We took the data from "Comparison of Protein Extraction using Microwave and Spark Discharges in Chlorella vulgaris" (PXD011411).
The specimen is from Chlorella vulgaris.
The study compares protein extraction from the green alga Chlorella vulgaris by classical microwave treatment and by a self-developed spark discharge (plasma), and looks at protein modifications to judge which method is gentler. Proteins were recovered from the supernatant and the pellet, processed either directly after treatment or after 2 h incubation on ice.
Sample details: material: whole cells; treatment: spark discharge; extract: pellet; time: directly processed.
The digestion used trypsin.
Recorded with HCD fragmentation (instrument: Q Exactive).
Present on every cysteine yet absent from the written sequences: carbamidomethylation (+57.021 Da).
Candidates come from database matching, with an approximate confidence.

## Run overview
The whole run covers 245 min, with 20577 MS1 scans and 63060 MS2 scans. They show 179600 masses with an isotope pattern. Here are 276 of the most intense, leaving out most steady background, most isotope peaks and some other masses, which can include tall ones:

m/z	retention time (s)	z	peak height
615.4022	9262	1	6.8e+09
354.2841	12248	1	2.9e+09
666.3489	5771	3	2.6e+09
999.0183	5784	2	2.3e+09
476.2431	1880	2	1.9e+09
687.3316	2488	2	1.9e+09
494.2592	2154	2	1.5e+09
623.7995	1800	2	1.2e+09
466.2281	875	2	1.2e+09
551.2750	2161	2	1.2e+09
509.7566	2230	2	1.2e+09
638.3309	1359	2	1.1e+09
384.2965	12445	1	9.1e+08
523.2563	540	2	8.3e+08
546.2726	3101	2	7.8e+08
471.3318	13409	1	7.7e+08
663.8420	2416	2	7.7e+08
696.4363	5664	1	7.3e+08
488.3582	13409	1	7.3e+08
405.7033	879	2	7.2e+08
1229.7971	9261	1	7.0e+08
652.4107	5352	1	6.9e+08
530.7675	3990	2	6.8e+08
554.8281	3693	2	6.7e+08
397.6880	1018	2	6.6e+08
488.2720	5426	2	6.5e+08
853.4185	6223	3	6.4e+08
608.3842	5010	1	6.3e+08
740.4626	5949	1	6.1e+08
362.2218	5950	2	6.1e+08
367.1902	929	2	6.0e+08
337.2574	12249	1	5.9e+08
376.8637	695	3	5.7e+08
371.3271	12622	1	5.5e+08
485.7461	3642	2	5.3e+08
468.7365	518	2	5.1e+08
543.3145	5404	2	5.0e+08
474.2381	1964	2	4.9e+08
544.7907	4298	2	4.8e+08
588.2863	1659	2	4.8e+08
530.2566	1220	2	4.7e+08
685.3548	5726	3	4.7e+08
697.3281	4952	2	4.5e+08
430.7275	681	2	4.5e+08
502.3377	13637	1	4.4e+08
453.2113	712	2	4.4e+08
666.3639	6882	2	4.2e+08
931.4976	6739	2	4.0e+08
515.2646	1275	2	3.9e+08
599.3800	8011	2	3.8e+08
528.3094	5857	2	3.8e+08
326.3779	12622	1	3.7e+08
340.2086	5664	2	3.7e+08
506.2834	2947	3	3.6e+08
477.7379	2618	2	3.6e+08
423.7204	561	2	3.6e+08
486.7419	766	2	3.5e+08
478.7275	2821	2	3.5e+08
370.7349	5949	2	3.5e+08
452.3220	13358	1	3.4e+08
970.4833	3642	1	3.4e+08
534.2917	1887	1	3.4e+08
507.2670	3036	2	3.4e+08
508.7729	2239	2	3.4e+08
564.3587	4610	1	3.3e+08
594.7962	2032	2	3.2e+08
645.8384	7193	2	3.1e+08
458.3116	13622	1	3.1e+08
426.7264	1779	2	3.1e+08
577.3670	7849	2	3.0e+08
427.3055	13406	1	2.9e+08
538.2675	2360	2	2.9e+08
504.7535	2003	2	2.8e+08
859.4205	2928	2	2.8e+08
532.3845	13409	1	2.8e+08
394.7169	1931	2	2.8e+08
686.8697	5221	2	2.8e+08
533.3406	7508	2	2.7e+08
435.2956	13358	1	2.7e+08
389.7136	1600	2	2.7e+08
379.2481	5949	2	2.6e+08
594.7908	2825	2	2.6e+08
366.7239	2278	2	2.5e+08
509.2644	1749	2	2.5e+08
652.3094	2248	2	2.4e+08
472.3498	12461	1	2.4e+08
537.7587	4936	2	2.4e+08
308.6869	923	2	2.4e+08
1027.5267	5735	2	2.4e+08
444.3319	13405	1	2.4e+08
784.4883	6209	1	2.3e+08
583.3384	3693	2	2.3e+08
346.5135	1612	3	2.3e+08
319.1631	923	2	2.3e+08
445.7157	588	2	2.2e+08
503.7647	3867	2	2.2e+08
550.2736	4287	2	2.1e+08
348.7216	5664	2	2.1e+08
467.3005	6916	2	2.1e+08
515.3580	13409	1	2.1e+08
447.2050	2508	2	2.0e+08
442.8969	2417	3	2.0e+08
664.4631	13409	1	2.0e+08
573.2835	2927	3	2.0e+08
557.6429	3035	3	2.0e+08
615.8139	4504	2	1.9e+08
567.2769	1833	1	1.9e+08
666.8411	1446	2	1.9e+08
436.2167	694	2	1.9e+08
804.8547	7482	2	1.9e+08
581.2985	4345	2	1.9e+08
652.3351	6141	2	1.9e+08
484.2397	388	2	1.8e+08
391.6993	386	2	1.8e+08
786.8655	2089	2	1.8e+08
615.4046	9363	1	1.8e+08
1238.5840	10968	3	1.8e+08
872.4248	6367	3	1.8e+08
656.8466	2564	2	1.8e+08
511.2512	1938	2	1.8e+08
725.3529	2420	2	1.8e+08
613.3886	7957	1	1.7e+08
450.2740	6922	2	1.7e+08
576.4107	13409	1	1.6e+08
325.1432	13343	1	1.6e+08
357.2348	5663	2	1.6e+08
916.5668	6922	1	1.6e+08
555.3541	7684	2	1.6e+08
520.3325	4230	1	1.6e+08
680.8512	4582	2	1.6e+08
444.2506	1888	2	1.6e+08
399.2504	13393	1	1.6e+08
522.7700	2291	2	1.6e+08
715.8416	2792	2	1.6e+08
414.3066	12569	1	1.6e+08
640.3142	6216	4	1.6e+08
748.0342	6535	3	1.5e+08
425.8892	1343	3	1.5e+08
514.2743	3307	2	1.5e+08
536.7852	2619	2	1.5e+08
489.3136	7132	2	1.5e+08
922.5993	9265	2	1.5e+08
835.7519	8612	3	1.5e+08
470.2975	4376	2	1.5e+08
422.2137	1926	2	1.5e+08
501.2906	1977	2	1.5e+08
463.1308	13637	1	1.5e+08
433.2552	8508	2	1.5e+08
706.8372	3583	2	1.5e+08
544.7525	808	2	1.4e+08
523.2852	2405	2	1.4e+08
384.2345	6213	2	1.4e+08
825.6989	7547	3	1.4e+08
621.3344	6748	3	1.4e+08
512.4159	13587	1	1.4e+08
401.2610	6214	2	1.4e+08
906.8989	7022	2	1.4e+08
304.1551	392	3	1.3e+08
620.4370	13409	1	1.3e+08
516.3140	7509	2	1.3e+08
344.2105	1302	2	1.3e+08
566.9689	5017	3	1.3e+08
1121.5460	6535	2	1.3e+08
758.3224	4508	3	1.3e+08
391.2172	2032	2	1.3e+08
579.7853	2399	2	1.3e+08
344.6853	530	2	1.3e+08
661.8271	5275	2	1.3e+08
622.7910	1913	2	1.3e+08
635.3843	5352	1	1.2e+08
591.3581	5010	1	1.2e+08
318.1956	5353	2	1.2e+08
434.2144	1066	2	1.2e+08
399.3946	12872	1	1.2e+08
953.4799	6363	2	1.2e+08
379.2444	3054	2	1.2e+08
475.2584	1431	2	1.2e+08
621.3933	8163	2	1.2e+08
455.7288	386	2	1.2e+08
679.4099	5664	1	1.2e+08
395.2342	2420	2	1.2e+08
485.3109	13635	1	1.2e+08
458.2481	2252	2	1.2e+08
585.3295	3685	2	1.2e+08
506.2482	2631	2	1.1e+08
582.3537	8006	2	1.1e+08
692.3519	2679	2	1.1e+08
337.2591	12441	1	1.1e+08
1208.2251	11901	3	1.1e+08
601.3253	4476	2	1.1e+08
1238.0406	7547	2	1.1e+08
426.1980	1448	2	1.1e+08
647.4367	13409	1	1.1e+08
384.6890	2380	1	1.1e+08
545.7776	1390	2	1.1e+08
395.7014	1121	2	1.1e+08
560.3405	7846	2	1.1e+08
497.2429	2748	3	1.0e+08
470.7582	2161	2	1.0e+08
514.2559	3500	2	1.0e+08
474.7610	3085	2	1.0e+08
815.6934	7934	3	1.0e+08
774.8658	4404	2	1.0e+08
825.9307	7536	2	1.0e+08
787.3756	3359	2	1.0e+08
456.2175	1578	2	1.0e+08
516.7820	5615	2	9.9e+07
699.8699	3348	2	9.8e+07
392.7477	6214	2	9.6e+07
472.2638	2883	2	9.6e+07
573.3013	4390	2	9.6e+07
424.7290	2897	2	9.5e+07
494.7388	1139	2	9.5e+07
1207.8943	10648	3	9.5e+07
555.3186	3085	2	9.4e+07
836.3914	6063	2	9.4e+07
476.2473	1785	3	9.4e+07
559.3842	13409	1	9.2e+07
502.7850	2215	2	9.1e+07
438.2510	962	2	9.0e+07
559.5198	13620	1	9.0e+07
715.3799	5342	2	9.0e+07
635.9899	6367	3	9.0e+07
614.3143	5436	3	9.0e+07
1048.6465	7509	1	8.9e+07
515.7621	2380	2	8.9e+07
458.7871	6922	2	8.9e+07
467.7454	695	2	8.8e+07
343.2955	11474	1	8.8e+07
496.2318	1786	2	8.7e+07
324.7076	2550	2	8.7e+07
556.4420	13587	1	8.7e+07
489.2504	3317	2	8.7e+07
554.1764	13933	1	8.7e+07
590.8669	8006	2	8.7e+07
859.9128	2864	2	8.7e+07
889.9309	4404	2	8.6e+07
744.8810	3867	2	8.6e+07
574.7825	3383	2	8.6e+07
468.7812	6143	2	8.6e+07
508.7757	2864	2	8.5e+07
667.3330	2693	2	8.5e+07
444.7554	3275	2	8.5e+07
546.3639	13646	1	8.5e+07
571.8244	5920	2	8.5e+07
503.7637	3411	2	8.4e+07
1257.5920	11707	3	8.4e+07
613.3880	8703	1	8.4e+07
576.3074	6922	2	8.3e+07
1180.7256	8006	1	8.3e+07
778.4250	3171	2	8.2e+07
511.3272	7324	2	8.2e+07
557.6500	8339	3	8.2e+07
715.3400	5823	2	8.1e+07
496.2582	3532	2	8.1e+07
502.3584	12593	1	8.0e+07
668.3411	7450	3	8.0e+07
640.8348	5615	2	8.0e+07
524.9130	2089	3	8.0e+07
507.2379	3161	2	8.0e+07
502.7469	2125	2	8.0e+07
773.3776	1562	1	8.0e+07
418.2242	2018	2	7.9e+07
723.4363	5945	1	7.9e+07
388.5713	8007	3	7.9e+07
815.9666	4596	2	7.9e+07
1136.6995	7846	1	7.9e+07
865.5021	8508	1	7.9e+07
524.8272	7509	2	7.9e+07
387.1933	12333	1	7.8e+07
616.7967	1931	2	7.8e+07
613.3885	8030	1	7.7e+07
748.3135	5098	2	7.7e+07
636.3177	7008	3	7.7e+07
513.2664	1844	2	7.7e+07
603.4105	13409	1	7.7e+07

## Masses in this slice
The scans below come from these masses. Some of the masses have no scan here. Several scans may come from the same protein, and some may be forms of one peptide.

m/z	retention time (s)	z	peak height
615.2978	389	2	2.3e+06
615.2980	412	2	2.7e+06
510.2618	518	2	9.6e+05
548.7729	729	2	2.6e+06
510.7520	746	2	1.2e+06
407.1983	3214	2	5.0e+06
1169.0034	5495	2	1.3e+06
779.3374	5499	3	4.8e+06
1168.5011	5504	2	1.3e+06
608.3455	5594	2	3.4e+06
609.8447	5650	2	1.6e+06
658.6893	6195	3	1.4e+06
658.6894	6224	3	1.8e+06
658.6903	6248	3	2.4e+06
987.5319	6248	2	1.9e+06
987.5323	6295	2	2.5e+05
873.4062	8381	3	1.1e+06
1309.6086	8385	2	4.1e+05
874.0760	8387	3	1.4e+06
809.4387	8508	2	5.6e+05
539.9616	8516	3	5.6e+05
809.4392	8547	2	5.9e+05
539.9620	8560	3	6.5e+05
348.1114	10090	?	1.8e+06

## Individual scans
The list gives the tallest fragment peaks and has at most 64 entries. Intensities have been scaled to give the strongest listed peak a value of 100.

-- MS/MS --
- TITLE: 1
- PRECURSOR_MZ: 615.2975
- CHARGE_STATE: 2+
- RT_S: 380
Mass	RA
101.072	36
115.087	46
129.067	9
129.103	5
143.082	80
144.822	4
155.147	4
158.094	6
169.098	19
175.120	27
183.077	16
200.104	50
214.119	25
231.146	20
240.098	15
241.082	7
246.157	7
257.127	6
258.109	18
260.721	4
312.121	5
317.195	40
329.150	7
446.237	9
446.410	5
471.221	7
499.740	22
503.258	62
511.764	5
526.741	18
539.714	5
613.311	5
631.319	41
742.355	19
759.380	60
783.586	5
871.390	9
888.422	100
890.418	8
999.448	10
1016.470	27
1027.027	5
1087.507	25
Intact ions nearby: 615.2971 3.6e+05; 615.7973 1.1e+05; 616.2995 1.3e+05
Interpreted peaks: 175.120 (y_1), 246.157 (y_2), 317.195 (y_3), 446.237 (y_4), 503.258 (y_5), 631.319 (y_6), 759.380 (y_7), 888.422 (y_8), 1016.470 (y_9), 1087.507 (y_10), 143.082 (b_2), 214.119 (b_3), 471.221 (b_5), 158.094 (y_1-17), 613.311 (y_6-18), 742.355 (y_7-17), 871.390 (y_8-17), 999.448 (y_9-17), 499.740 (y_9-18^2+), 115.087 (a_2), 200.104 (internal-AQ), 240.098 (internal-QE-18), 257.127 (internal-QQ), 258.109 (internal-QE), 329.150 (internal-AQE), 101.072 (Imm-Q)
Putative IDs:
  AAAQEQQGEAAR: almost certain
Source protein: Plastid lipid-associated protein/fibrillin conserved domain-containing protein (D9Q98_001022, A0A9D4U057)

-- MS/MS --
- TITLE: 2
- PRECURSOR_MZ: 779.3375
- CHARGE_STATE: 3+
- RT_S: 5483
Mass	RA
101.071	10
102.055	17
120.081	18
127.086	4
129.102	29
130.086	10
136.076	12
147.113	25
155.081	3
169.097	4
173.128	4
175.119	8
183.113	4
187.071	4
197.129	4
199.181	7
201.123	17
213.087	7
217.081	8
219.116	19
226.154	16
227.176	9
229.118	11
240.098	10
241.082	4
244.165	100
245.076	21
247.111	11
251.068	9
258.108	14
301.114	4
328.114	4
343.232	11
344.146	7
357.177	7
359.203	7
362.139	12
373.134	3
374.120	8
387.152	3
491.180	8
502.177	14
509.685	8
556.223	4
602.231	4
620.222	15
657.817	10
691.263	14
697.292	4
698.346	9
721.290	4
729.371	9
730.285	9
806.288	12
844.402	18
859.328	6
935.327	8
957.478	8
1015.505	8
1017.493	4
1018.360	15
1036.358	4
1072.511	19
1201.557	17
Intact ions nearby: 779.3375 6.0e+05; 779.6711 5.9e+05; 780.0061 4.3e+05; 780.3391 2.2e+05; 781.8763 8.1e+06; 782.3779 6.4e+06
Interpreted peaks: 147.113 (y_1), 244.165 (y_2), 343.232 (y_3), 729.371 (y_6), 844.402 (y_7), 957.478 (y_8), 1072.511 (y_9), 1201.557 (y_10), 247.111 (b_2), 362.139 (b_3), 491.180 (b_4), 620.222 (b_5), 691.263 (b_6), 806.288 (b_7), 935.327 (b_8), 129.102 (y_1-18), 130.086 (y_1-17), 226.154 (y_2-18), 183.113 (b_2-64), 556.223 (b_5-64), 1018.360 (b_9-18), 219.116 (a_2), 173.128 (internal-TV-28), 187.071 (internal-AD), 197.129 (internal-VP), 201.123 (internal-TV), 217.081 (internal-DE-28), 229.118 (internal-VE), 240.098 (internal-EQ-18), 245.076 (internal-DE), 258.108 (internal-EQ), 344.146 (internal-VDE), 357.177 (internal-QEV), 373.134 (internal-DEQ), 374.120 (internal-DEE), 387.152 (internal-EQE), 502.177 (internal-DEQE), 101.071 (Imm-Q), 102.055 (Imm-E)
Putative IDs:
  M(ox)VDEEADETVEDLDEQEVPK: almost certain
Source protein: Plastid lipid-associated protein/fibrillin conserved domain-containing protein (D9Q98_001022, A0A9D4U057)

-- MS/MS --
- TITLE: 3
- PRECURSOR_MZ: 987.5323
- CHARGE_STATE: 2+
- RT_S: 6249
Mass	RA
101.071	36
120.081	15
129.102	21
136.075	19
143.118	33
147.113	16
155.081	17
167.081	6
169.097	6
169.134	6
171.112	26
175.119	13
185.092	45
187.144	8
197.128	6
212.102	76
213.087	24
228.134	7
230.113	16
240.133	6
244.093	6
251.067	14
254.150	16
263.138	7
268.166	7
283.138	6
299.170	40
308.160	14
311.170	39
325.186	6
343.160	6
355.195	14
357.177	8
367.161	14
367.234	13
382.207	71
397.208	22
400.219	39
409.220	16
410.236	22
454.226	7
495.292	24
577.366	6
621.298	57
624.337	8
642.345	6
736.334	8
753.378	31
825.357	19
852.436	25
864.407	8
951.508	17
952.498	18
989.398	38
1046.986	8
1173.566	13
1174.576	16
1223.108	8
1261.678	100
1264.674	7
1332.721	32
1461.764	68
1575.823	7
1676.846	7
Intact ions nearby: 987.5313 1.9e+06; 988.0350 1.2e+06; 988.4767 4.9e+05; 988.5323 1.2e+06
Interpreted peaks: 147.113 (y_1), 397.208 (y_3), 753.378 (y_6), 852.436 (y_7), 951.508 (y_8), 1261.678 (y_11), 1332.721 (y_12), 1461.764 (y_13), 171.112 (b_2), 299.170 (b_3), 400.219 (b_4), 642.345 (b_6), 129.102 (y_1-18), 382.207 (b_4-18), 495.292 (b_5-18), 624.337 (b_6-18), 143.118 (a_2), 169.097 (internal-AP), 212.102 (internal-PN), 228.134 (internal-VQ), 230.113 (internal-QT), 244.093 (internal-NE), 283.138 (internal-APN), 311.170 (internal-PNV), 343.160 (internal-VNE), 357.177 (internal-NEL), 101.071 (Imm-Q), 136.075 (Imm-Y)
Putative IDs:
  AVQTIEAPNVVVNELSYK: almost certain
Source protein: Plastid lipid-associated protein/fibrillin conserved domain-containing protein (D9Q98_001022, A0A9D4U057)

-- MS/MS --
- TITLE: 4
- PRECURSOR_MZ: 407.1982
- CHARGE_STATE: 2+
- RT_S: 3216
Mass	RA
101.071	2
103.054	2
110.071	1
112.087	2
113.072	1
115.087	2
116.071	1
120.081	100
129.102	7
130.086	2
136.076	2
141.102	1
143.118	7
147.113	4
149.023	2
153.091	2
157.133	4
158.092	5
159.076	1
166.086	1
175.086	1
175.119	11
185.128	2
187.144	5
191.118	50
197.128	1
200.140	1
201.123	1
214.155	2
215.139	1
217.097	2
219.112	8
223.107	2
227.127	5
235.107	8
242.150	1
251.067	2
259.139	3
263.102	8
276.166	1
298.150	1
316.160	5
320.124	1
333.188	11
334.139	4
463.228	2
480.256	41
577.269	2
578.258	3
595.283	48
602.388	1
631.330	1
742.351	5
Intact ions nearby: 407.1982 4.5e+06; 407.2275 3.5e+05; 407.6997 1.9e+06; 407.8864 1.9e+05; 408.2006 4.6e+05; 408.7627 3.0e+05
Interpreted peaks: 175.119 (y_1), 276.166 (y_2), 333.188 (y_3), 480.256 (y_4), 595.283 (y_5), 742.351 (y_6), 219.112 (b_2), 334.139 (b_3), 158.092 (y_1-17), 259.139 (y_2-17), 316.160 (y_3-17), 463.228 (y_4-17), 577.269 (y_5-18), 578.258 (y_5-17), 191.118 (a_2), 159.076 (internal-GT), 235.107 (internal-FD-28), 263.102 (internal-FD), 320.124 (internal-DFG), 112.087 (Imm-R-17), 120.081 (Imm-F)
Putative IDs:
  AFDFGTR: almost certain
Source protein: Plastid lipid-associated protein/fibrillin conserved domain-containing protein (D9Q98_001022, A0A9D4U057)

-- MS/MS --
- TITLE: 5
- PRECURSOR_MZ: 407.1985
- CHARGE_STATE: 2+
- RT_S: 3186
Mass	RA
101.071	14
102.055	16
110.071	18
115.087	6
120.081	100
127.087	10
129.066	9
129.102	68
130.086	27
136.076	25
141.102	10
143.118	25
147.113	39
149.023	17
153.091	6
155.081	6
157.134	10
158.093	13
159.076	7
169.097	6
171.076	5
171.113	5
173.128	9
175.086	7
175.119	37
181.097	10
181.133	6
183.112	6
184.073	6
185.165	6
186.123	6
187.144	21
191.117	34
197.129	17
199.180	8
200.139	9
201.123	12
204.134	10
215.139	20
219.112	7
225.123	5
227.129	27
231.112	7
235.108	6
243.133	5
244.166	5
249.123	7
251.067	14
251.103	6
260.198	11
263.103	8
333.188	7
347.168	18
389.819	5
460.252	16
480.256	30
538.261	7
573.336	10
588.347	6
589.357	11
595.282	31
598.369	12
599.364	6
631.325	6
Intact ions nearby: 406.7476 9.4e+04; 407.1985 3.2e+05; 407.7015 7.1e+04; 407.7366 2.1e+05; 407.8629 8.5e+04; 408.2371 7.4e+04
Same precursor as scan 4. Recurring here: that scan's b_2, y_1, y_3, y_4 and y_5.
Interpreted peaks: 175.119 (y_1), 333.188 (y_3), 480.256 (y_4), 595.282 (y_5), 219.112 (b_2), 158.093 (y_1-17), 191.117 (a_2), 120.081 (Imm-F)
Putative IDs:
  AFDFGTR: highly likely
Source protein: Plastid lipid-associated protein/fibrillin conserved domain-containing protein (D9Q98_001022, A0A9D4U057)

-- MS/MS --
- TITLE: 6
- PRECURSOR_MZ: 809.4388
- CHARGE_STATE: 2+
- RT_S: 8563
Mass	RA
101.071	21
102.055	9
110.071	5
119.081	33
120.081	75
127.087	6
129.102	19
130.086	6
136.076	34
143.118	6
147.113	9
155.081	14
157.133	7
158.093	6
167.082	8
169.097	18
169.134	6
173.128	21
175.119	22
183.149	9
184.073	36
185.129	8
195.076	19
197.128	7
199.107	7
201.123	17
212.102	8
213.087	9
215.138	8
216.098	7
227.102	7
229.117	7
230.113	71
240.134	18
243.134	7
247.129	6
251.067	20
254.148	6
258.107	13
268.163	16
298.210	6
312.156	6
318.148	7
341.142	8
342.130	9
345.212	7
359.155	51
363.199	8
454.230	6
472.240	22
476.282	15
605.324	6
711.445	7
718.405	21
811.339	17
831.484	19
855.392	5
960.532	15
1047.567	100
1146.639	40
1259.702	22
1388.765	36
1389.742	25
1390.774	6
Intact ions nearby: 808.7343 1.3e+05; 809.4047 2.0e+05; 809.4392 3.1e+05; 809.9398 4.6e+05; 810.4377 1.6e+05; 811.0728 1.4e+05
Interpreted peaks: 175.119 (y_1), 363.199 (y_3), 476.282 (y_4), 605.324 (y_5), 718.405 (y_6), 831.484 (y_7), 960.532 (y_8), 1047.567 (y_9), 1146.639 (y_10), 1388.765 (y_12), 230.113 (b_2), 359.155 (b_3), 472.240 (b_4), 158.093 (y_1-17), 212.102 (b_2-18), 213.087 (b_2-17), 341.142 (b_3-18), 342.130 (b_3-17), 454.230 (b_4-18), 197.128 (internal-LT-18), 215.138 (internal-LT), 243.134 (internal-EL), 258.107 (internal-QE), 101.071 (Imm-Q), 102.055 (Imm-E)
Putative IDs:
  TQELVSELIELTSR: almost certain
Source protein: Plastid lipid-associated protein/fibrillin conserved domain-containing protein (D9Q98_001022, A0A9D4U057)

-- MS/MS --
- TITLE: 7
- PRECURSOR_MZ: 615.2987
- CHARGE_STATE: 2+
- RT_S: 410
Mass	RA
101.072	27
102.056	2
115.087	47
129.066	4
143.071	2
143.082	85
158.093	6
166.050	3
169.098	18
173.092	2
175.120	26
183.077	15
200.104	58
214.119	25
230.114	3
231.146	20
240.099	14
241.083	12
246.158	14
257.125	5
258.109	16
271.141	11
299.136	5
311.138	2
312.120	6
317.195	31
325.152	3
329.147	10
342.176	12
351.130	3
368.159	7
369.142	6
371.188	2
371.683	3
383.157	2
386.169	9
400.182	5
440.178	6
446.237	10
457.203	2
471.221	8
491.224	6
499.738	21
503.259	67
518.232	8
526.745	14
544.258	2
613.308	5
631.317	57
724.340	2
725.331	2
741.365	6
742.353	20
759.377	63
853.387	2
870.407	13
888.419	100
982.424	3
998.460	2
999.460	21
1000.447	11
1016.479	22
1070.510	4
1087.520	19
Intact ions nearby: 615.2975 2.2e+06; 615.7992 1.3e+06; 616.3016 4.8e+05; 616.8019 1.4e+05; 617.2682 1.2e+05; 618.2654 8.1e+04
Same precursor as scan 1. Recurring here: that scan's y_3, y_4, y_5, y_6, y_7, y_8, y_9 and y_10.
Interpreted peaks: 175.120 (y_1), 246.158 (y_2), 317.195 (y_3), 446.237 (y_4), 503.259 (y_5), 631.317 (y_6), 759.377 (y_7), 888.419 (y_8), 1016.479 (y_9), 1087.520 (y_10), 544.258 (y_10^2+), 143.082 (b_2), 214.119 (b_3), 342.176 (b_4), 471.221 (b_5), 158.093 (y_1-17), 613.308 (y_6-18), 741.365 (y_7-18), 742.353 (y_7-17), 371.188 (y_7-18^2+), 371.683 (y_7-17^2+), 870.407 (y_8-18), 998.460 (y_9-18), 999.460 (y_9-17), 499.738 (y_9-18^2+), 325.152 (b_4-17), 115.087 (a_2), 200.104 (internal-AQ), 230.114 (internal-QE-28), 240.099 (internal-QE-18), 257.125 (internal-QQ), 258.109 (internal-QE), 271.141 (internal-AAQ), 311.138 (internal-AQE-18), 329.147 (internal-AQE), 368.159 (internal-QEQ-18), 386.169 (internal-QEQ), 400.182 (internal-AAQE), 457.203 (internal-AQEQ), 101.072 (Imm-Q), 102.056 (Imm-E)
Putative IDs:
  AAAQEQQGEAAR: almost certain
Source protein: Plastid lipid-associated protein/fibrillin conserved domain-containing protein (D9Q98_001022, A0A9D4U057)

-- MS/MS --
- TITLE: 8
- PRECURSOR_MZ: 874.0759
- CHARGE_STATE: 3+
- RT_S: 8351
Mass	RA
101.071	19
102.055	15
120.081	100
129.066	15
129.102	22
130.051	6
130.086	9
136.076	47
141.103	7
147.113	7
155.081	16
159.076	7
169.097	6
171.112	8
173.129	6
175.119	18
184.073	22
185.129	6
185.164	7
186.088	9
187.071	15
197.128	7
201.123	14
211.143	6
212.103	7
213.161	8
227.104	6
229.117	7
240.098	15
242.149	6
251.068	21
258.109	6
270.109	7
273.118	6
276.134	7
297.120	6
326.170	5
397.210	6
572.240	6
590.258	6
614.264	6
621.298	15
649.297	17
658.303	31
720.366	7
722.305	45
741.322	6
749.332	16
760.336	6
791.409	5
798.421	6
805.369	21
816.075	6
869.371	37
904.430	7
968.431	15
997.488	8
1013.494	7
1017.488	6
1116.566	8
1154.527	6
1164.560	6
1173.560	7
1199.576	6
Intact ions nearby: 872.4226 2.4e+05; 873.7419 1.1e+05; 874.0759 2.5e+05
Interpreted peaks: 147.113 (y_1), 722.305 (y_6), 869.371 (y_7), 968.431 (y_8), 590.258 (b_5), 129.102 (y_1-18), 130.086 (y_1-17), 658.303 (y_6-64), 805.369 (y_7-64), 240.098 (b_2-17), 297.120 (b_3-17), 572.240 (b_5-18), 101.071 (a_1), 273.118 (internal-GNT), 102.055 (Imm-E), 120.081 (Imm-F)
Putative IDs:
  QQGEFTALDGNTFQLVFPEM(ox)DSK with an M+2 precursor: about even
Source protein: Plastid lipid-associated protein/fibrillin conserved domain-containing protein (D9Q98_001022, A0A9D4U057), if the peptide is right

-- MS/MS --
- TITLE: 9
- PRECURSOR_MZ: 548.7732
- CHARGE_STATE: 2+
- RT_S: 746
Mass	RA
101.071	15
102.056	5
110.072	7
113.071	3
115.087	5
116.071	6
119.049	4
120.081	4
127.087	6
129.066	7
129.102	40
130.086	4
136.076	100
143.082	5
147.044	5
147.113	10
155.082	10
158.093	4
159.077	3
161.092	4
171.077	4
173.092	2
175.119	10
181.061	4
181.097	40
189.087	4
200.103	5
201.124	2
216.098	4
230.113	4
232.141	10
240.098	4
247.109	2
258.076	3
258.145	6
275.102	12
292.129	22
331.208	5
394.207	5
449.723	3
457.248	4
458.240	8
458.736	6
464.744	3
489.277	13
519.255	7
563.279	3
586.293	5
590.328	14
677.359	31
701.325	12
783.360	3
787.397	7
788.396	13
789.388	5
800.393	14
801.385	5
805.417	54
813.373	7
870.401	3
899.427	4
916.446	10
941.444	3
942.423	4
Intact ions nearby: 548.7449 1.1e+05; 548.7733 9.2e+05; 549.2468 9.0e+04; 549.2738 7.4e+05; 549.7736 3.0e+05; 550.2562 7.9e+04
Interpreted peaks: 175.119 (y_1), 232.141 (y_2), 331.208 (y_3), 489.277 (y_5), 590.328 (y_6), 677.359 (y_7), 805.417 (y_8), 292.129 (b_2), 158.093 (y_1-17), 788.396 (y_8-17), 394.207 (y_8-18^2+), 916.446 (y_9-17), 458.240 (y_9-18^2+), 275.102 (b_2-17), 159.077 (internal-TG), 161.092 (internal-ST-28), 171.077 (internal-ST-18), 189.087 (internal-ST), 201.124 (internal-TV), 216.098 (internal-QS), 258.145 (internal-GTV), 101.071 (Imm-Q), 136.076 (Imm-Y)
Putative IDs:
  YQQSTGTVGR: almost certain
Source protein: Plastid lipid-associated protein/fibrillin conserved domain-containing protein (D9Q98_001022, A0A9D4U057)

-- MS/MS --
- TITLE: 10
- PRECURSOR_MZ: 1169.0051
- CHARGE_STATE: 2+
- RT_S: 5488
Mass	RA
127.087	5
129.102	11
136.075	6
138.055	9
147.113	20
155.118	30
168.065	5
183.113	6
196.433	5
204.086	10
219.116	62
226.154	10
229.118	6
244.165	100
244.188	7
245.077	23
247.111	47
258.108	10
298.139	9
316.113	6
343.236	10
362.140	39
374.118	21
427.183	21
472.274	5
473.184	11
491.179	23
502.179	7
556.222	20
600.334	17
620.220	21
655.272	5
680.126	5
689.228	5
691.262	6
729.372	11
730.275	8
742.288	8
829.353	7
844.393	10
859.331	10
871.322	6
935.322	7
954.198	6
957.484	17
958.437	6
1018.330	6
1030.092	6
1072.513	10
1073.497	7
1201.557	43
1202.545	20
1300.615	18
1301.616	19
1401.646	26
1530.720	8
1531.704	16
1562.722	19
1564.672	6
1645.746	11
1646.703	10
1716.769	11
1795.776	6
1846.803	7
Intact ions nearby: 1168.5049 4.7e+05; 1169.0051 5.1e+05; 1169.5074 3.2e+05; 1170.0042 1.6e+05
Interpreted peaks: 147.113 (y_1), 244.165 (y_2), 343.236 (y_3), 472.274 (y_4), 600.334 (y_5), 729.372 (y_6), 844.393 (y_7), 957.484 (y_8), 1072.513 (y_9), 1201.557 (y_10), 1300.615 (y_11), 1530.720 (y_13), 1645.746 (y_14), 1716.769 (y_15), 247.111 (b_2), 362.140 (b_3), 491.179 (b_4), 620.220 (b_5), 691.262 (b_6), 935.322 (b_8), 129.102 (y_1-18), 226.154 (y_2-18), 183.113 (b_2-64), 298.139 (b_3-64), 427.183 (b_4-64), 556.222 (b_5-64), 742.288 (b_7-64), 219.116 (a_2), 229.118 (internal-VE), 245.077 (internal-DE), 258.108 (internal-EQ), 316.113 (internal-EAD), 374.118 (internal-DEE), 473.184 (internal-VDEE), 502.179 (internal-DEQE), 1301.616 (y_11 isotope)
Putative IDs:
  M(ox)VDEEADETVEDLDEQEVPK with an M+1 precursor: almost certain
Source protein: Plastid lipid-associated protein/fibrillin conserved domain-containing protein (D9Q98_001022, A0A9D4U057)

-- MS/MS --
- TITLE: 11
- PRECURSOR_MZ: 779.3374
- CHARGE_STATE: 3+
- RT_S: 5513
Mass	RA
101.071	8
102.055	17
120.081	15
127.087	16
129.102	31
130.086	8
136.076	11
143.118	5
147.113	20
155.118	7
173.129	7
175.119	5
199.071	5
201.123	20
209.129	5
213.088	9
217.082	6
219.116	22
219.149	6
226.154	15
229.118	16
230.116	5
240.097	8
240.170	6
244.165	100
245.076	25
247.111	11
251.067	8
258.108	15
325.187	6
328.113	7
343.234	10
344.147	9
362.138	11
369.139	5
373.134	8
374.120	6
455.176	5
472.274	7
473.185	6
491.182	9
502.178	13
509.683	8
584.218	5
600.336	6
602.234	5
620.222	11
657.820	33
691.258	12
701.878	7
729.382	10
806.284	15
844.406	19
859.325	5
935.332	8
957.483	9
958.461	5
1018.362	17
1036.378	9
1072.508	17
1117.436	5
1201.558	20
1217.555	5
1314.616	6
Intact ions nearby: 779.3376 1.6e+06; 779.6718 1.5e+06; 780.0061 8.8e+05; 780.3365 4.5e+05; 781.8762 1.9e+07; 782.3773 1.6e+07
Same precursor as scan 2. Recurring here: scan 2's y_1, y_2, y_3, y_6, y_7, y_8, y_9 and y_10.
Interpreted peaks: 147.113 (y_1), 244.165 (y_2), 343.234 (y_3), 472.274 (y_4), 600.336 (y_5), 729.382 (y_6), 844.406 (y_7), 957.483 (y_8), 1072.508 (y_9), 1201.558 (y_10), 247.111 (b_2), 362.138 (b_3), 491.182 (b_4), 620.222 (b_5), 691.258 (b_6), 806.284 (b_7), 935.332 (b_8), 1036.378 (b_9), 129.102 (y_1-18), 130.086 (y_1-17), 226.154 (y_2-18), 1018.362 (b_9-18), 1117.436 (b_10-18), 219.116 (a_2), 173.129 (internal-TV-28), 201.123 (internal-TV), 217.082 (internal-DE-28), 229.118 (internal-VE), 240.097 (internal-EQ-18), 245.076 (internal-DE), 258.108 (internal-EQ), 344.147 (internal-VDE), 373.134 (internal-DEQ), 374.120 (internal-DEE), 473.185 (internal-VDEE), 502.178 (internal-DEQE), 101.071 (Imm-Q), 102.055 (Imm-E)
Putative IDs:
  M(ox)VDEEADETVEDLDEQEVPK: almost certain
Source protein: Plastid lipid-associated protein/fibrillin conserved domain-containing protein (D9Q98_001022, A0A9D4U057)

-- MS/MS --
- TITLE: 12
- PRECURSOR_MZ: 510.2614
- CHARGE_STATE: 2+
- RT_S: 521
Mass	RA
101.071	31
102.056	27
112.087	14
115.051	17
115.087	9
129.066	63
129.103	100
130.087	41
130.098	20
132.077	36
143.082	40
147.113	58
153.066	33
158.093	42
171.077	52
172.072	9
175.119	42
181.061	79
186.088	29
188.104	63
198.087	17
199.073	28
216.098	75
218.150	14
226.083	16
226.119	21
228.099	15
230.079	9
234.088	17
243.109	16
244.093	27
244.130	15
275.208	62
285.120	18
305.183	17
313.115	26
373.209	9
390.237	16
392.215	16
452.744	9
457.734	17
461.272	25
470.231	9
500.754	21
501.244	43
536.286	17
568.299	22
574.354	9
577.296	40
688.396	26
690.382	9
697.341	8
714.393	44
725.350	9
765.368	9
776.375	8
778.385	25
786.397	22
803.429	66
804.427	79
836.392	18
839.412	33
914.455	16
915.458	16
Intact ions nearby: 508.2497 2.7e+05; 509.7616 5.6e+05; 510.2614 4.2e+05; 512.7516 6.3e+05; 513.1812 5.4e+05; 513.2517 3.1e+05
Interpreted peaks: 147.113 (y_1), 218.150 (y_2), 305.183 (y_3), 392.215 (y_4), 577.296 (y_6), 690.382 (y_7), 804.427 (y_9), 216.098 (b_2), 129.103 (y_1-18), 130.087 (y_1-17), 198.087 (b_2-18), 199.073 (b_2-17), 313.115 (b_4-17), 188.104 (a_2)
Putative IDs:
  TNGGLNASSAK: almost certain
Source protein: Plastid lipid-associated protein/fibrillin conserved domain-containing protein (D9Q98_001022, A0A9D4U057)

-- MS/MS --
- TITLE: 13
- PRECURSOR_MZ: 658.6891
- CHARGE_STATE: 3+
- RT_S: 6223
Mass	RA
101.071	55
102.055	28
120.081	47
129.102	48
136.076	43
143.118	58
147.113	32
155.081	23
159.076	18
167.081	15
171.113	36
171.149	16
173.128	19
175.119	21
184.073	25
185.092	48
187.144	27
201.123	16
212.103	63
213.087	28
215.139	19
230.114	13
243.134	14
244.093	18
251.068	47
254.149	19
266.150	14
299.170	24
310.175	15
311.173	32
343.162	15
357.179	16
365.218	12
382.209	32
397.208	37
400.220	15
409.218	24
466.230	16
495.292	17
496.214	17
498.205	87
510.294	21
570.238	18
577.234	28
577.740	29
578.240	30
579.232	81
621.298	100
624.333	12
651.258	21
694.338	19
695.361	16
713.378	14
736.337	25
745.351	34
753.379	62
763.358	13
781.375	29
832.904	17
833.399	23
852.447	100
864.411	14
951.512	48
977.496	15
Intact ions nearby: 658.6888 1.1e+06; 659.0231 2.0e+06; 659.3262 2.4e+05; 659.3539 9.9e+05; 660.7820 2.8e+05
The same neutral mass as scan 3, in a different charge state and at about the same time. The peaks in common include scan 3's b_2, b_3, b_4, y_1, y_3, y_6, y_7 and y_8.
Interpreted peaks: 147.113 (y_1), 310.175 (y_2), 397.208 (y_3), 510.294 (y_4), 753.379 (y_6), 852.447 (y_7), 951.512 (y_8), 171.113 (b_2), 299.170 (b_3), 400.220 (b_4), 713.378 (b_7), 129.102 (y_1-18), 382.209 (b_4-18), 495.292 (b_5-18), 624.333 (b_6-18), 695.361 (b_7-18), 143.118 (a_2), 311.173 (internal-PNV), 343.162 (internal-VNE), 357.179 (internal-NEL), 101.071 (Imm-Q), 102.055 (Imm-E), 136.076 (Imm-Y)
Putative IDs:
  AVQTIEAPNVVVNELSYK: almost certain
Source protein: Plastid lipid-associated protein/fibrillin conserved domain-containing protein (D9Q98_001022, A0A9D4U057)

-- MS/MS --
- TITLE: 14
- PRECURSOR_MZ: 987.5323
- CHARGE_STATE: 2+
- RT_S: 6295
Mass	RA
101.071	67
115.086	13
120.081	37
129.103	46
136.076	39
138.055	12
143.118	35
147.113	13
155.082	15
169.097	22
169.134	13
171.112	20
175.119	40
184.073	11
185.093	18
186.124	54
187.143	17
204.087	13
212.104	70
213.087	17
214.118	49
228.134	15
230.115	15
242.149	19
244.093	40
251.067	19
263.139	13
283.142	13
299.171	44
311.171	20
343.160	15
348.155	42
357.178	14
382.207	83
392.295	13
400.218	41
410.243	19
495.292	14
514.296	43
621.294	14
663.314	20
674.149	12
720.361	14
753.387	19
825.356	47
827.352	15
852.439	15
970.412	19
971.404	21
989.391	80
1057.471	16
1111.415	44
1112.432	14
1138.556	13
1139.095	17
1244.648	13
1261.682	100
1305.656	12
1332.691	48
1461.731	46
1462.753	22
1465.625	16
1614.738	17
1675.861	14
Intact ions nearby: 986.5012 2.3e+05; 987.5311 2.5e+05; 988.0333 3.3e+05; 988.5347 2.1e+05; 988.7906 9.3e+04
Same precursor as scan 3. Shared peaks include scan 3's b_2, b_3, b_4, y_1, y_6, y_7 and y_11.
Interpreted peaks: 147.113 (y_1), 753.387 (y_6), 852.439 (y_7), 1261.682 (y_11), 1332.691 (y_12), 1461.731 (y_13), 1675.861 (y_15), 171.112 (b_2), 299.171 (b_3), 400.218 (b_4), 129.103 (y_1-18), 1244.648 (y_11-17), 382.207 (b_4-18), 495.292 (b_5-18), 143.118 (a_2), 283.142 (internal-APN), 311.171 (internal-PNV), 343.160 (internal-VNE), 357.178 (internal-NEL), 101.071 (Imm-Q), 136.076 (Imm-Y)
Putative IDs:
  AVQTIEAPNVVVNELSYK: almost certain
Source protein: Plastid lipid-associated protein/fibrillin conserved domain-containing protein (D9Q98_001022, A0A9D4U057)

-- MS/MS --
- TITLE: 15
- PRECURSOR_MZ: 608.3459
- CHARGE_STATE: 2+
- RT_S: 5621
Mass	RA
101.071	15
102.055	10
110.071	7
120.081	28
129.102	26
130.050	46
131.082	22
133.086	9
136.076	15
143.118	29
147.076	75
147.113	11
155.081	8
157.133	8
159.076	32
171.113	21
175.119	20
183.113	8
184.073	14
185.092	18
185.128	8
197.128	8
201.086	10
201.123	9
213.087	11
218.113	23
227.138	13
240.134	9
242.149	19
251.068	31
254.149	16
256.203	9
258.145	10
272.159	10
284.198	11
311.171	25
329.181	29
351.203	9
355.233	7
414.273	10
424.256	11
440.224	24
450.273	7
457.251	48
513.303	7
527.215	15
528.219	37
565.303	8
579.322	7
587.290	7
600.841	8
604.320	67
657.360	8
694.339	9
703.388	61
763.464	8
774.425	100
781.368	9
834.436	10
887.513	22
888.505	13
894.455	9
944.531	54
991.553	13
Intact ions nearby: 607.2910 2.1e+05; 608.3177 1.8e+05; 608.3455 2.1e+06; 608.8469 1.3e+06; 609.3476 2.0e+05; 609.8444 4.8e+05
Interpreted peaks: 175.119 (y_1), 457.251 (y_4), 604.320 (y_5), 703.388 (y_6), 774.425 (y_7), 887.513 (y_8), 944.531 (y_9), 159.076 (b_2), 272.159 (b_3), 329.181 (b_4), 513.303 (b_6), 440.224 (y_4-17), 587.290 (y_5-17), 254.149 (b_3-18), 311.171 (b_4-18), 424.256 (b_5-18), 131.082 (a_2), 143.118 (internal-LG-28), 155.081 (internal-PG), 157.133 (internal-AL-28), 171.113 (internal-LG), 185.128 (internal-AL), 242.149 (internal-ALG), 284.198 (internal-LGL), 355.233 (internal-ALGL), 101.071 (Imm-Q), 120.081 (Imm-F)
Putative IDs:
  SALGLAVFPGQR: almost certain
Source protein: Plastid lipid-associated protein/fibrillin conserved domain-containing protein (D9Q98_001022, A0A9D4U057)

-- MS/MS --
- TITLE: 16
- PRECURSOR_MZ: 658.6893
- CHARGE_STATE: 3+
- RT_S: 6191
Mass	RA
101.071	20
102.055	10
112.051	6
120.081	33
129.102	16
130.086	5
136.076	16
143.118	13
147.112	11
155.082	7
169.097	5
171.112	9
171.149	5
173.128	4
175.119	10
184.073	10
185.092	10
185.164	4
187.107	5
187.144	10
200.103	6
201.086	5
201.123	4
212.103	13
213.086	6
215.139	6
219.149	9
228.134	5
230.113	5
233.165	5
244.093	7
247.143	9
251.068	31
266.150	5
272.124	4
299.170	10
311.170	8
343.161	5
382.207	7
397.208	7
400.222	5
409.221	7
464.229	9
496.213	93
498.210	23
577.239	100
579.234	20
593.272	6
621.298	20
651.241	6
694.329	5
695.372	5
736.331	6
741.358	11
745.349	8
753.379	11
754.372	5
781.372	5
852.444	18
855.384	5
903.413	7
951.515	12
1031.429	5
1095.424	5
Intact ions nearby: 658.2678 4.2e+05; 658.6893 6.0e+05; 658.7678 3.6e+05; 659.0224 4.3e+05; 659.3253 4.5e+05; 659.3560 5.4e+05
The same precursor as scan 13. Shared peaks include that scan's b_2, b_3, b_4, y_1, y_3, y_6, y_7 and y_8.
Interpreted peaks: 147.112 (y_1), 397.208 (y_3), 753.379 (y_6), 852.444 (y_7), 951.515 (y_8), 171.112 (b_2), 299.170 (b_3), 400.222 (b_4), 129.102 (y_1-18), 130.086 (y_1-17), 311.170 (y_5-18^2+), 382.207 (b_4-18), 695.372 (b_7-18), 143.118 (a_2), 101.071 (Imm-Q), 102.055 (Imm-E), 136.076 (Imm-Y)
Putative IDs:
  AVQTIEAPNVVVNELSYK: highly likely
Source protein: Plastid lipid-associated protein/fibrillin conserved domain-containing protein (D9Q98_001022, A0A9D4U057)

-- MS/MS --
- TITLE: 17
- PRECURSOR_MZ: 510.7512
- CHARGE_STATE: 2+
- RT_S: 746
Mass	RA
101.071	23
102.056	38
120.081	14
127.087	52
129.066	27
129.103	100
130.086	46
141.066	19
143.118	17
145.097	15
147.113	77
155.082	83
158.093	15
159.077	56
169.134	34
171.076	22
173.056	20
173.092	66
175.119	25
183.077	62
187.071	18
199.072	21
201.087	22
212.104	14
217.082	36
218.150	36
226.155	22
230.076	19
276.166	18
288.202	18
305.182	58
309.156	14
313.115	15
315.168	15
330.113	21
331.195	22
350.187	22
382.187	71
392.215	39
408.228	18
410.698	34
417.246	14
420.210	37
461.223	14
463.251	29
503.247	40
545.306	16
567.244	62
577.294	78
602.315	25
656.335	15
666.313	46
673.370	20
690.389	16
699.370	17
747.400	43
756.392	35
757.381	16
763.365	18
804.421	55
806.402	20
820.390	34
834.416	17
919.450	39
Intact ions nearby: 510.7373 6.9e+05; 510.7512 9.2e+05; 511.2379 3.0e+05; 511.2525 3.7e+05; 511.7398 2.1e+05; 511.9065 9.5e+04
Relative to scan 12, this peptide measures about 0.98 Da heavier. The peaks in common include that scan's y_1, y_2, y_3, y_4, y_6 and y_9. Shifted by that mass: that scan's b_2 to 217.082.
Interpreted peaks: 147.113 (y_1), 218.150 (y_2), 305.182 (y_3), 392.215 (y_4), 463.251 (y_5), 577.294 (y_6), 747.400 (y_8), 804.421 (y_9), 919.450 (y_10), 217.082 (b_2), 129.103 (y_1-18), 130.086 (y_1-17), 199.072 (b_2-18), 313.115 (b_4-18), 230.076 (internal-N(deam)GG)
Putative IDs:
  TN(deam)GGLNASSAK: almost certain
Source protein: Plastid lipid-associated protein/fibrillin conserved domain-containing protein (D9Q98_001022, A0A9D4U057)

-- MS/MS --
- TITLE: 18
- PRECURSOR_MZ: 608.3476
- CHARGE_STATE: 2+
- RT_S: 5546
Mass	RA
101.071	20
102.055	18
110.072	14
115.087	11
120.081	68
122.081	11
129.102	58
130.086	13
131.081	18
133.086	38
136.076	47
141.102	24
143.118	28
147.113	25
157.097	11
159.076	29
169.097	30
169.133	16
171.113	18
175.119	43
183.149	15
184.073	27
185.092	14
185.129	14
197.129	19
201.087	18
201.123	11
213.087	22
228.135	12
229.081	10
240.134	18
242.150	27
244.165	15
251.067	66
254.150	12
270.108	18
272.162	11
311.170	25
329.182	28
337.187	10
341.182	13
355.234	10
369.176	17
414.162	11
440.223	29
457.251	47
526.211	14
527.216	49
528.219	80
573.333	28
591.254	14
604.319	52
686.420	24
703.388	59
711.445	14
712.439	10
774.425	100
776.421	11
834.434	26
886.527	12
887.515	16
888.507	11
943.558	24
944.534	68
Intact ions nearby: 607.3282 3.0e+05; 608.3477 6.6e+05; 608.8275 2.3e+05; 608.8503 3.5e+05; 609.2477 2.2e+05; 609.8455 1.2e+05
The same precursor as scan 15. The peaks in common include that scan's b_4, y_1, y_4, y_5, y_6, y_7, y_8 and y_9.
Interpreted peaks: 175.119 (y_1), 457.251 (y_4), 604.319 (y_5), 703.388 (y_6), 774.425 (y_7), 887.515 (y_8), 944.534 (y_9), 159.076 (b_2), 272.162 (b_3), 329.182 (b_4), 440.223 (y_4-17), 254.150 (b_3-18), 311.170 (b_4-18), 131.081 (a_2), 244.165 (a_3), 242.150 (internal-ALG), 355.234 (internal-ALGL), 101.071 (Imm-Q), 120.081 (Imm-F)
Putative IDs:
  SALGLAVFPGQR: almost certain
Source protein: Plastid lipid-associated protein/fibrillin conserved domain-containing protein (D9Q98_001022, A0A9D4U057)

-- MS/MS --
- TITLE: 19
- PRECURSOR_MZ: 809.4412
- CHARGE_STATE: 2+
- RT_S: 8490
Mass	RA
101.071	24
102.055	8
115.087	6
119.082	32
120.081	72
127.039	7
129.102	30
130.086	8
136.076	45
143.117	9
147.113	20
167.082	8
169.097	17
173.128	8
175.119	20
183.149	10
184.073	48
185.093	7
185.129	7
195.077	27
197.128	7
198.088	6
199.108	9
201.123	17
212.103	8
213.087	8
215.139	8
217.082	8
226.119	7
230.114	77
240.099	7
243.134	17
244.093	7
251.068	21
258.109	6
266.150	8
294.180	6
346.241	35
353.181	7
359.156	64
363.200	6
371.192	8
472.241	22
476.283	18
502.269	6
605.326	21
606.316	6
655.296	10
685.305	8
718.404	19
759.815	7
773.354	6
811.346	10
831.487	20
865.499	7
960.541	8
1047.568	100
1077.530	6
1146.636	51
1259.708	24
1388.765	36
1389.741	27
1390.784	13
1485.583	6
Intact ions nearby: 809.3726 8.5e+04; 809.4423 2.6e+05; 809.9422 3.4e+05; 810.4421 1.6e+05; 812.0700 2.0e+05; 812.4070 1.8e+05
The same precursor as scan 6. Shared peaks include that scan's y_4, y_5, y_6, y_7, y_8, y_9, y_10 and y_12.
Interpreted peaks: 175.119 (y_1), 363.200 (y_3), 476.283 (y_4), 605.326 (y_5), 718.404 (y_6), 831.487 (y_7), 960.541 (y_8), 1047.568 (y_9), 1146.636 (y_10), 1259.708 (y_11), 1388.765 (y_12), 230.114 (b_2), 359.156 (b_3), 472.241 (b_4), 212.103 (b_2-18), 213.087 (b_2-17), 197.128 (internal-LT-18), 215.139 (internal-LT), 217.082 (internal-SE), 240.099 (internal-QE-18), 243.134 (internal-EL), 258.109 (internal-QE), 353.181 (internal-QEL-18), 371.192 (internal-QEL), 101.071 (Imm-Q), 102.055 (Imm-E)
Putative IDs:
  TQELVSELIELTSR: almost certain
Source protein: Plastid lipid-associated protein/fibrillin conserved domain-containing protein (D9Q98_001022, A0A9D4U057)

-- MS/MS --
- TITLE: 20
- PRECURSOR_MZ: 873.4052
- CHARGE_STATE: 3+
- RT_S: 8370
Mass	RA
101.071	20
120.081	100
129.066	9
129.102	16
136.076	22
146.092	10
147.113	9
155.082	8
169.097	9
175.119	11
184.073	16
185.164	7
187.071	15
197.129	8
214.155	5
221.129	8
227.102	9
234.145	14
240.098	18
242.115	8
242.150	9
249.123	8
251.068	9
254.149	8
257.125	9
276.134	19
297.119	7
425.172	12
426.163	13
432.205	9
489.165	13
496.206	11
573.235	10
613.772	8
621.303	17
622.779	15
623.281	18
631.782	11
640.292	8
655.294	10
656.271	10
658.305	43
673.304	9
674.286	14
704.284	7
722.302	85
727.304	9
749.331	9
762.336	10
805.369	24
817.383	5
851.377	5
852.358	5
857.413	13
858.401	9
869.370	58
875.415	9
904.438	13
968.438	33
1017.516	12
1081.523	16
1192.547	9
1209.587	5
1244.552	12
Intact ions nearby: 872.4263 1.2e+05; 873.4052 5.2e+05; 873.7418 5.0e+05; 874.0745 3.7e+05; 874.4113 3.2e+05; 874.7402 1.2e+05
Interpreted peaks: 147.113 (y_1), 234.145 (y_2), 496.206 (y_4), 722.302 (y_6), 869.370 (y_7), 968.438 (y_8), 1081.523 (y_9), 1209.587 (y_10), 257.125 (b_2), 762.336 (b_7), 129.102 (y_1-18), 432.205 (y_4-64), 658.305 (y_6-64), 704.284 (y_6-18), 805.369 (y_7-64), 904.438 (y_8-64), 1192.547 (y_10-17), 240.098 (b_2-17), 297.119 (b_3-17), 426.163 (b_4-17), 573.235 (b_5-17), 857.413 (b_8-18), 858.401 (b_8-17), 1244.552 (b_12-18), 101.071 (a_1), 187.071 (internal-GE), 214.155 (internal-QL-28), 221.129 (internal-FT-28), 227.102 (internal-PE), 242.150 (internal-QL), 249.123 (internal-FT), 276.134 (internal-FQ), 489.165 (internal-PEM(ox)D), 120.081 (Imm-F)
Putative IDs:
  QQGEFTALDGNTFQLVFPEM(ox)DSK: almost certain
Source protein: Plastid lipid-associated protein/fibrillin conserved domain-containing protein (D9Q98_001022, A0A9D4U057)

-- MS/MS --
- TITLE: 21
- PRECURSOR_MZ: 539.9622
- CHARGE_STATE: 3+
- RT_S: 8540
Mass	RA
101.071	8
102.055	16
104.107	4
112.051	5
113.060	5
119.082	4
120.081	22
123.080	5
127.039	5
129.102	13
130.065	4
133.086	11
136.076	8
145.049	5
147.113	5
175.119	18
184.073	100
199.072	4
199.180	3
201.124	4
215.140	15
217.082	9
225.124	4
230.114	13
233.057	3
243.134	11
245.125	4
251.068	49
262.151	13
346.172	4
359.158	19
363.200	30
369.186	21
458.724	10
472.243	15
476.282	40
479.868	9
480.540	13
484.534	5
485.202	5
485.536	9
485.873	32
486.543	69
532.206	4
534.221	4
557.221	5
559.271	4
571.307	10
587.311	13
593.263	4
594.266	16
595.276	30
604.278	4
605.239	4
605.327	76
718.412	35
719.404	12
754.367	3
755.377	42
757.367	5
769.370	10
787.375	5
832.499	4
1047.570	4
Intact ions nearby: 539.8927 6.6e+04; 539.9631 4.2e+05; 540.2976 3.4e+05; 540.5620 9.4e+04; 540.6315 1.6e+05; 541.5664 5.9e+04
Same neutral mass as scan 6, in a different charge state and at about the same time. Recurring here: that scan's b_3, b_4, y_1, y_3, y_4, y_5, y_6 and y_9.
Interpreted peaks: 175.119 (y_1), 262.151 (y_2), 363.200 (y_3), 476.282 (y_4), 605.327 (y_5), 718.412 (y_6), 1047.570 (y_9), 230.114 (b_2), 359.158 (b_3), 472.243 (b_4), 571.307 (b_5), 787.375 (b_7), 245.125 (y_2-17), 346.172 (y_3-17), 587.311 (y_5-18), 769.370 (b_7-18), 101.071 (Imm-Q), 102.055 (Imm-E)
Putative IDs:
  TQELVSELIELTSR: almost certain
Source protein: Plastid lipid-associated protein/fibrillin conserved domain-containing protein (D9Q98_001022, A0A9D4U057)

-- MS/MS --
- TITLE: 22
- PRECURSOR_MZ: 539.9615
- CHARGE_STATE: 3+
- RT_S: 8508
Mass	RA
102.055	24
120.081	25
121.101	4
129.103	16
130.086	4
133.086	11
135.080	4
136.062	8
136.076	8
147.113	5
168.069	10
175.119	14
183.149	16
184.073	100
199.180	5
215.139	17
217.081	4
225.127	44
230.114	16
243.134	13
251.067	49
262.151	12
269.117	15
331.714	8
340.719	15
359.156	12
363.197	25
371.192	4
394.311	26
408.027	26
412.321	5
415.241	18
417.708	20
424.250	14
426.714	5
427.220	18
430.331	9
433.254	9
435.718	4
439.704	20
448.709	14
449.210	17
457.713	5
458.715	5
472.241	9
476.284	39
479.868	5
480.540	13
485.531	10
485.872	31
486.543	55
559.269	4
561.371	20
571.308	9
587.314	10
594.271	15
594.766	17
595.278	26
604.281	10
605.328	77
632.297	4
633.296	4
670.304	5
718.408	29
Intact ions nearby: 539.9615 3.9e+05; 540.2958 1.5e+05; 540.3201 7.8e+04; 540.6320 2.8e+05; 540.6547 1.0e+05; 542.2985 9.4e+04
The same neutral mass as scan 6, at another charge. The peaks in common include scan 6's b_2, b_3, b_4, y_1, y_3, y_4, y_5 and y_6.
Interpreted peaks: 175.119 (y_1), 262.151 (y_2), 363.197 (y_3), 476.284 (y_4), 605.328 (y_5), 718.408 (y_6), 230.114 (b_2), 359.156 (b_3), 472.241 (b_4), 571.308 (b_5), 587.314 (y_5-18), 371.192 (internal-QEL), 102.055 (Imm-E)
Putative IDs:
  TQELVSELIELTSR: almost certain
Source protein: Plastid lipid-associated protein/fibrillin conserved domain-containing protein (D9Q98_001022, A0A9D4U057)

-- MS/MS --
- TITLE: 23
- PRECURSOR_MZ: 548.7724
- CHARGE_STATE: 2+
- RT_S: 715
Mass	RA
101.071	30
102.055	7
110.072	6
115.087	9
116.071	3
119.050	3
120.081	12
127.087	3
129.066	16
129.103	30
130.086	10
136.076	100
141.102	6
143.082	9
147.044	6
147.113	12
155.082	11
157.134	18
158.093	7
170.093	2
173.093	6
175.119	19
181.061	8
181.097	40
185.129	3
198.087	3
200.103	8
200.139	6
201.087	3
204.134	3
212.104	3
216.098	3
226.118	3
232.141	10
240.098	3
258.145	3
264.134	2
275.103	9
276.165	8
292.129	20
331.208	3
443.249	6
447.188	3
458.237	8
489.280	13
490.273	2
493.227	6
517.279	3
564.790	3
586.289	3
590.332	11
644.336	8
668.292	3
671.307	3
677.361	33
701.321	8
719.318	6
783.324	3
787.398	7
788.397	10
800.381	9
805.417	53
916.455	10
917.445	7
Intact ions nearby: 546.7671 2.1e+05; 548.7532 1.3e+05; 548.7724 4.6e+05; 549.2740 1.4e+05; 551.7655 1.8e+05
The same precursor as scan 9. Recurring here: that scan's b_2, y_1, y_2, y_3, y_5, y_6, y_7 and y_8.
Interpreted peaks: 175.119 (y_1), 232.141 (y_2), 331.208 (y_3), 489.280 (y_5), 590.332 (y_6), 677.361 (y_7), 805.417 (y_8), 292.129 (b_2), 158.093 (y_1-17), 787.398 (y_8-18), 788.397 (y_8-17), 916.455 (y_9-17), 458.237 (y_9-18^2+), 275.103 (b_2-17), 264.134 (a_2), 198.087 (internal-QS-18), 216.098 (internal-QS), 258.145 (internal-GTV), 101.071 (Imm-Q), 136.076 (Imm-Y)
Putative IDs:
  YQQSTGTVGR: almost certain
Source protein: Plastid lipid-associated protein/fibrillin conserved domain-containing protein (D9Q98_001022, A0A9D4U057)

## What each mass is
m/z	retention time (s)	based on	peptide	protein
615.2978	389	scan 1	AAAQEQQGEAAR	Plastid lipid-associated protein/fibrillin conserved domain-containing protein (A0A9D4U057)
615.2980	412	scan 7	AAAQEQQGEAAR	Plastid lipid-associated protein/fibrillin conserved domain-containing protein (A0A9D4U057)
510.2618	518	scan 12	TNGGLNASSAK	Plastid lipid-associated protein/fibrillin conserved domain-containing protein (A0A9D4U057)
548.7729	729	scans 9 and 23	YQQSTGTVGR	Plastid lipid-associated protein/fibrillin conserved domain-containing protein (A0A9D4U057)
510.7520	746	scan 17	TN(deam)GGLNASSAK	Plastid lipid-associated protein/fibrillin conserved domain-containing protein (A0A9D4U057)
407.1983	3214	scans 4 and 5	AFDFGTR	Plastid lipid-associated protein/fibrillin conserved domain-containing protein (A0A9D4U057)
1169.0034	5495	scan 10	M(ox)VDEEADETVEDLDEQEVPK with an M+1 precursor	Plastid lipid-associated protein/fibrillin conserved domain-containing protein (A0A9D4U057)
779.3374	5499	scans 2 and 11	M(ox)VDEEADETVEDLDEQEVPK	Plastid lipid-associated protein/fibrillin conserved domain-containing protein (A0A9D4U057)
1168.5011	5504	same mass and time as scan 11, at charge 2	M(ox)VDEEADETVEDLDEQEVPK	Plastid lipid-associated protein/fibrillin conserved domain-containing protein (A0A9D4U057)
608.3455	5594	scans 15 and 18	SALGLAVFPGQR	Plastid lipid-associated protein/fibrillin conserved domain-containing protein (A0A9D4U057)
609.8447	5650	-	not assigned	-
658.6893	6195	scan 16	AVQTIEAPNVVVNELSYK	Plastid lipid-associated protein/fibrillin conserved domain-containing protein (A0A9D4U057)
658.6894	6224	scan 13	AVQTIEAPNVVVNELSYK	Plastid lipid-associated protein/fibrillin conserved domain-containing protein (A0A9D4U057)
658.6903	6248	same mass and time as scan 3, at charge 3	AVQTIEAPNVVVNELSYK	Plastid lipid-associated protein/fibrillin conserved domain-containing protein (A0A9D4U057)
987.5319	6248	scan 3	AVQTIEAPNVVVNELSYK	Plastid lipid-associated protein/fibrillin conserved domain-containing protein (A0A9D4U057)
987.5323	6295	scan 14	AVQTIEAPNVVVNELSYK	Plastid lipid-associated protein/fibrillin conserved domain-containing protein (A0A9D4U057)
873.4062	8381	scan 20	QQGEFTALDGNTFQLVFPEM(ox)DSK	Plastid lipid-associated protein/fibrillin conserved domain-containing protein (A0A9D4U057)
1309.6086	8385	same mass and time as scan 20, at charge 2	QQGEFTALDGNTFQLVFPEM(ox)DSK	Plastid lipid-associated protein/fibrillin conserved domain-containing protein (A0A9D4U057)
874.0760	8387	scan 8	QQGEFTALDGNTFQLVFPEM(ox)DSK with an M+2 precursor (uncertain)	Plastid lipid-associated protein/fibrillin conserved domain-containing protein (A0A9D4U057), if the peptide is right
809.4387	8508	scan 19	TQELVSELIELTSR	Plastid lipid-associated protein/fibrillin conserved domain-containing protein (A0A9D4U057)
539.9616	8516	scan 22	TQELVSELIELTSR	Plastid lipid-associated protein/fibrillin conserved domain-containing protein (A0A9D4U057)
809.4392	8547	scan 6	TQELVSELIELTSR	Plastid lipid-associated protein/fibrillin conserved domain-containing protein (A0A9D4U057)
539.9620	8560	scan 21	TQELVSELIELTSR	Plastid lipid-associated protein/fibrillin conserved domain-containing protein (A0A9D4U057)
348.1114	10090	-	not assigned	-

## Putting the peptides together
- Scans 1, 2, 3, 4, 5, 6, 7, 9, 10, 11, 12, 13, 14, 15, 16, 17, 18, 19, 20, 21, 22 and 23: 9 peptides of Plastid lipid-associated protein/fibrillin conserved domain-containing protein (D9Q98_001022, A0A9D4U057). These scans cover residues 54-78, 124-153, 164-186, 228-247, 250-256, 260-271 and 295-304 of its 464 residues. Scan 8 may belong here too.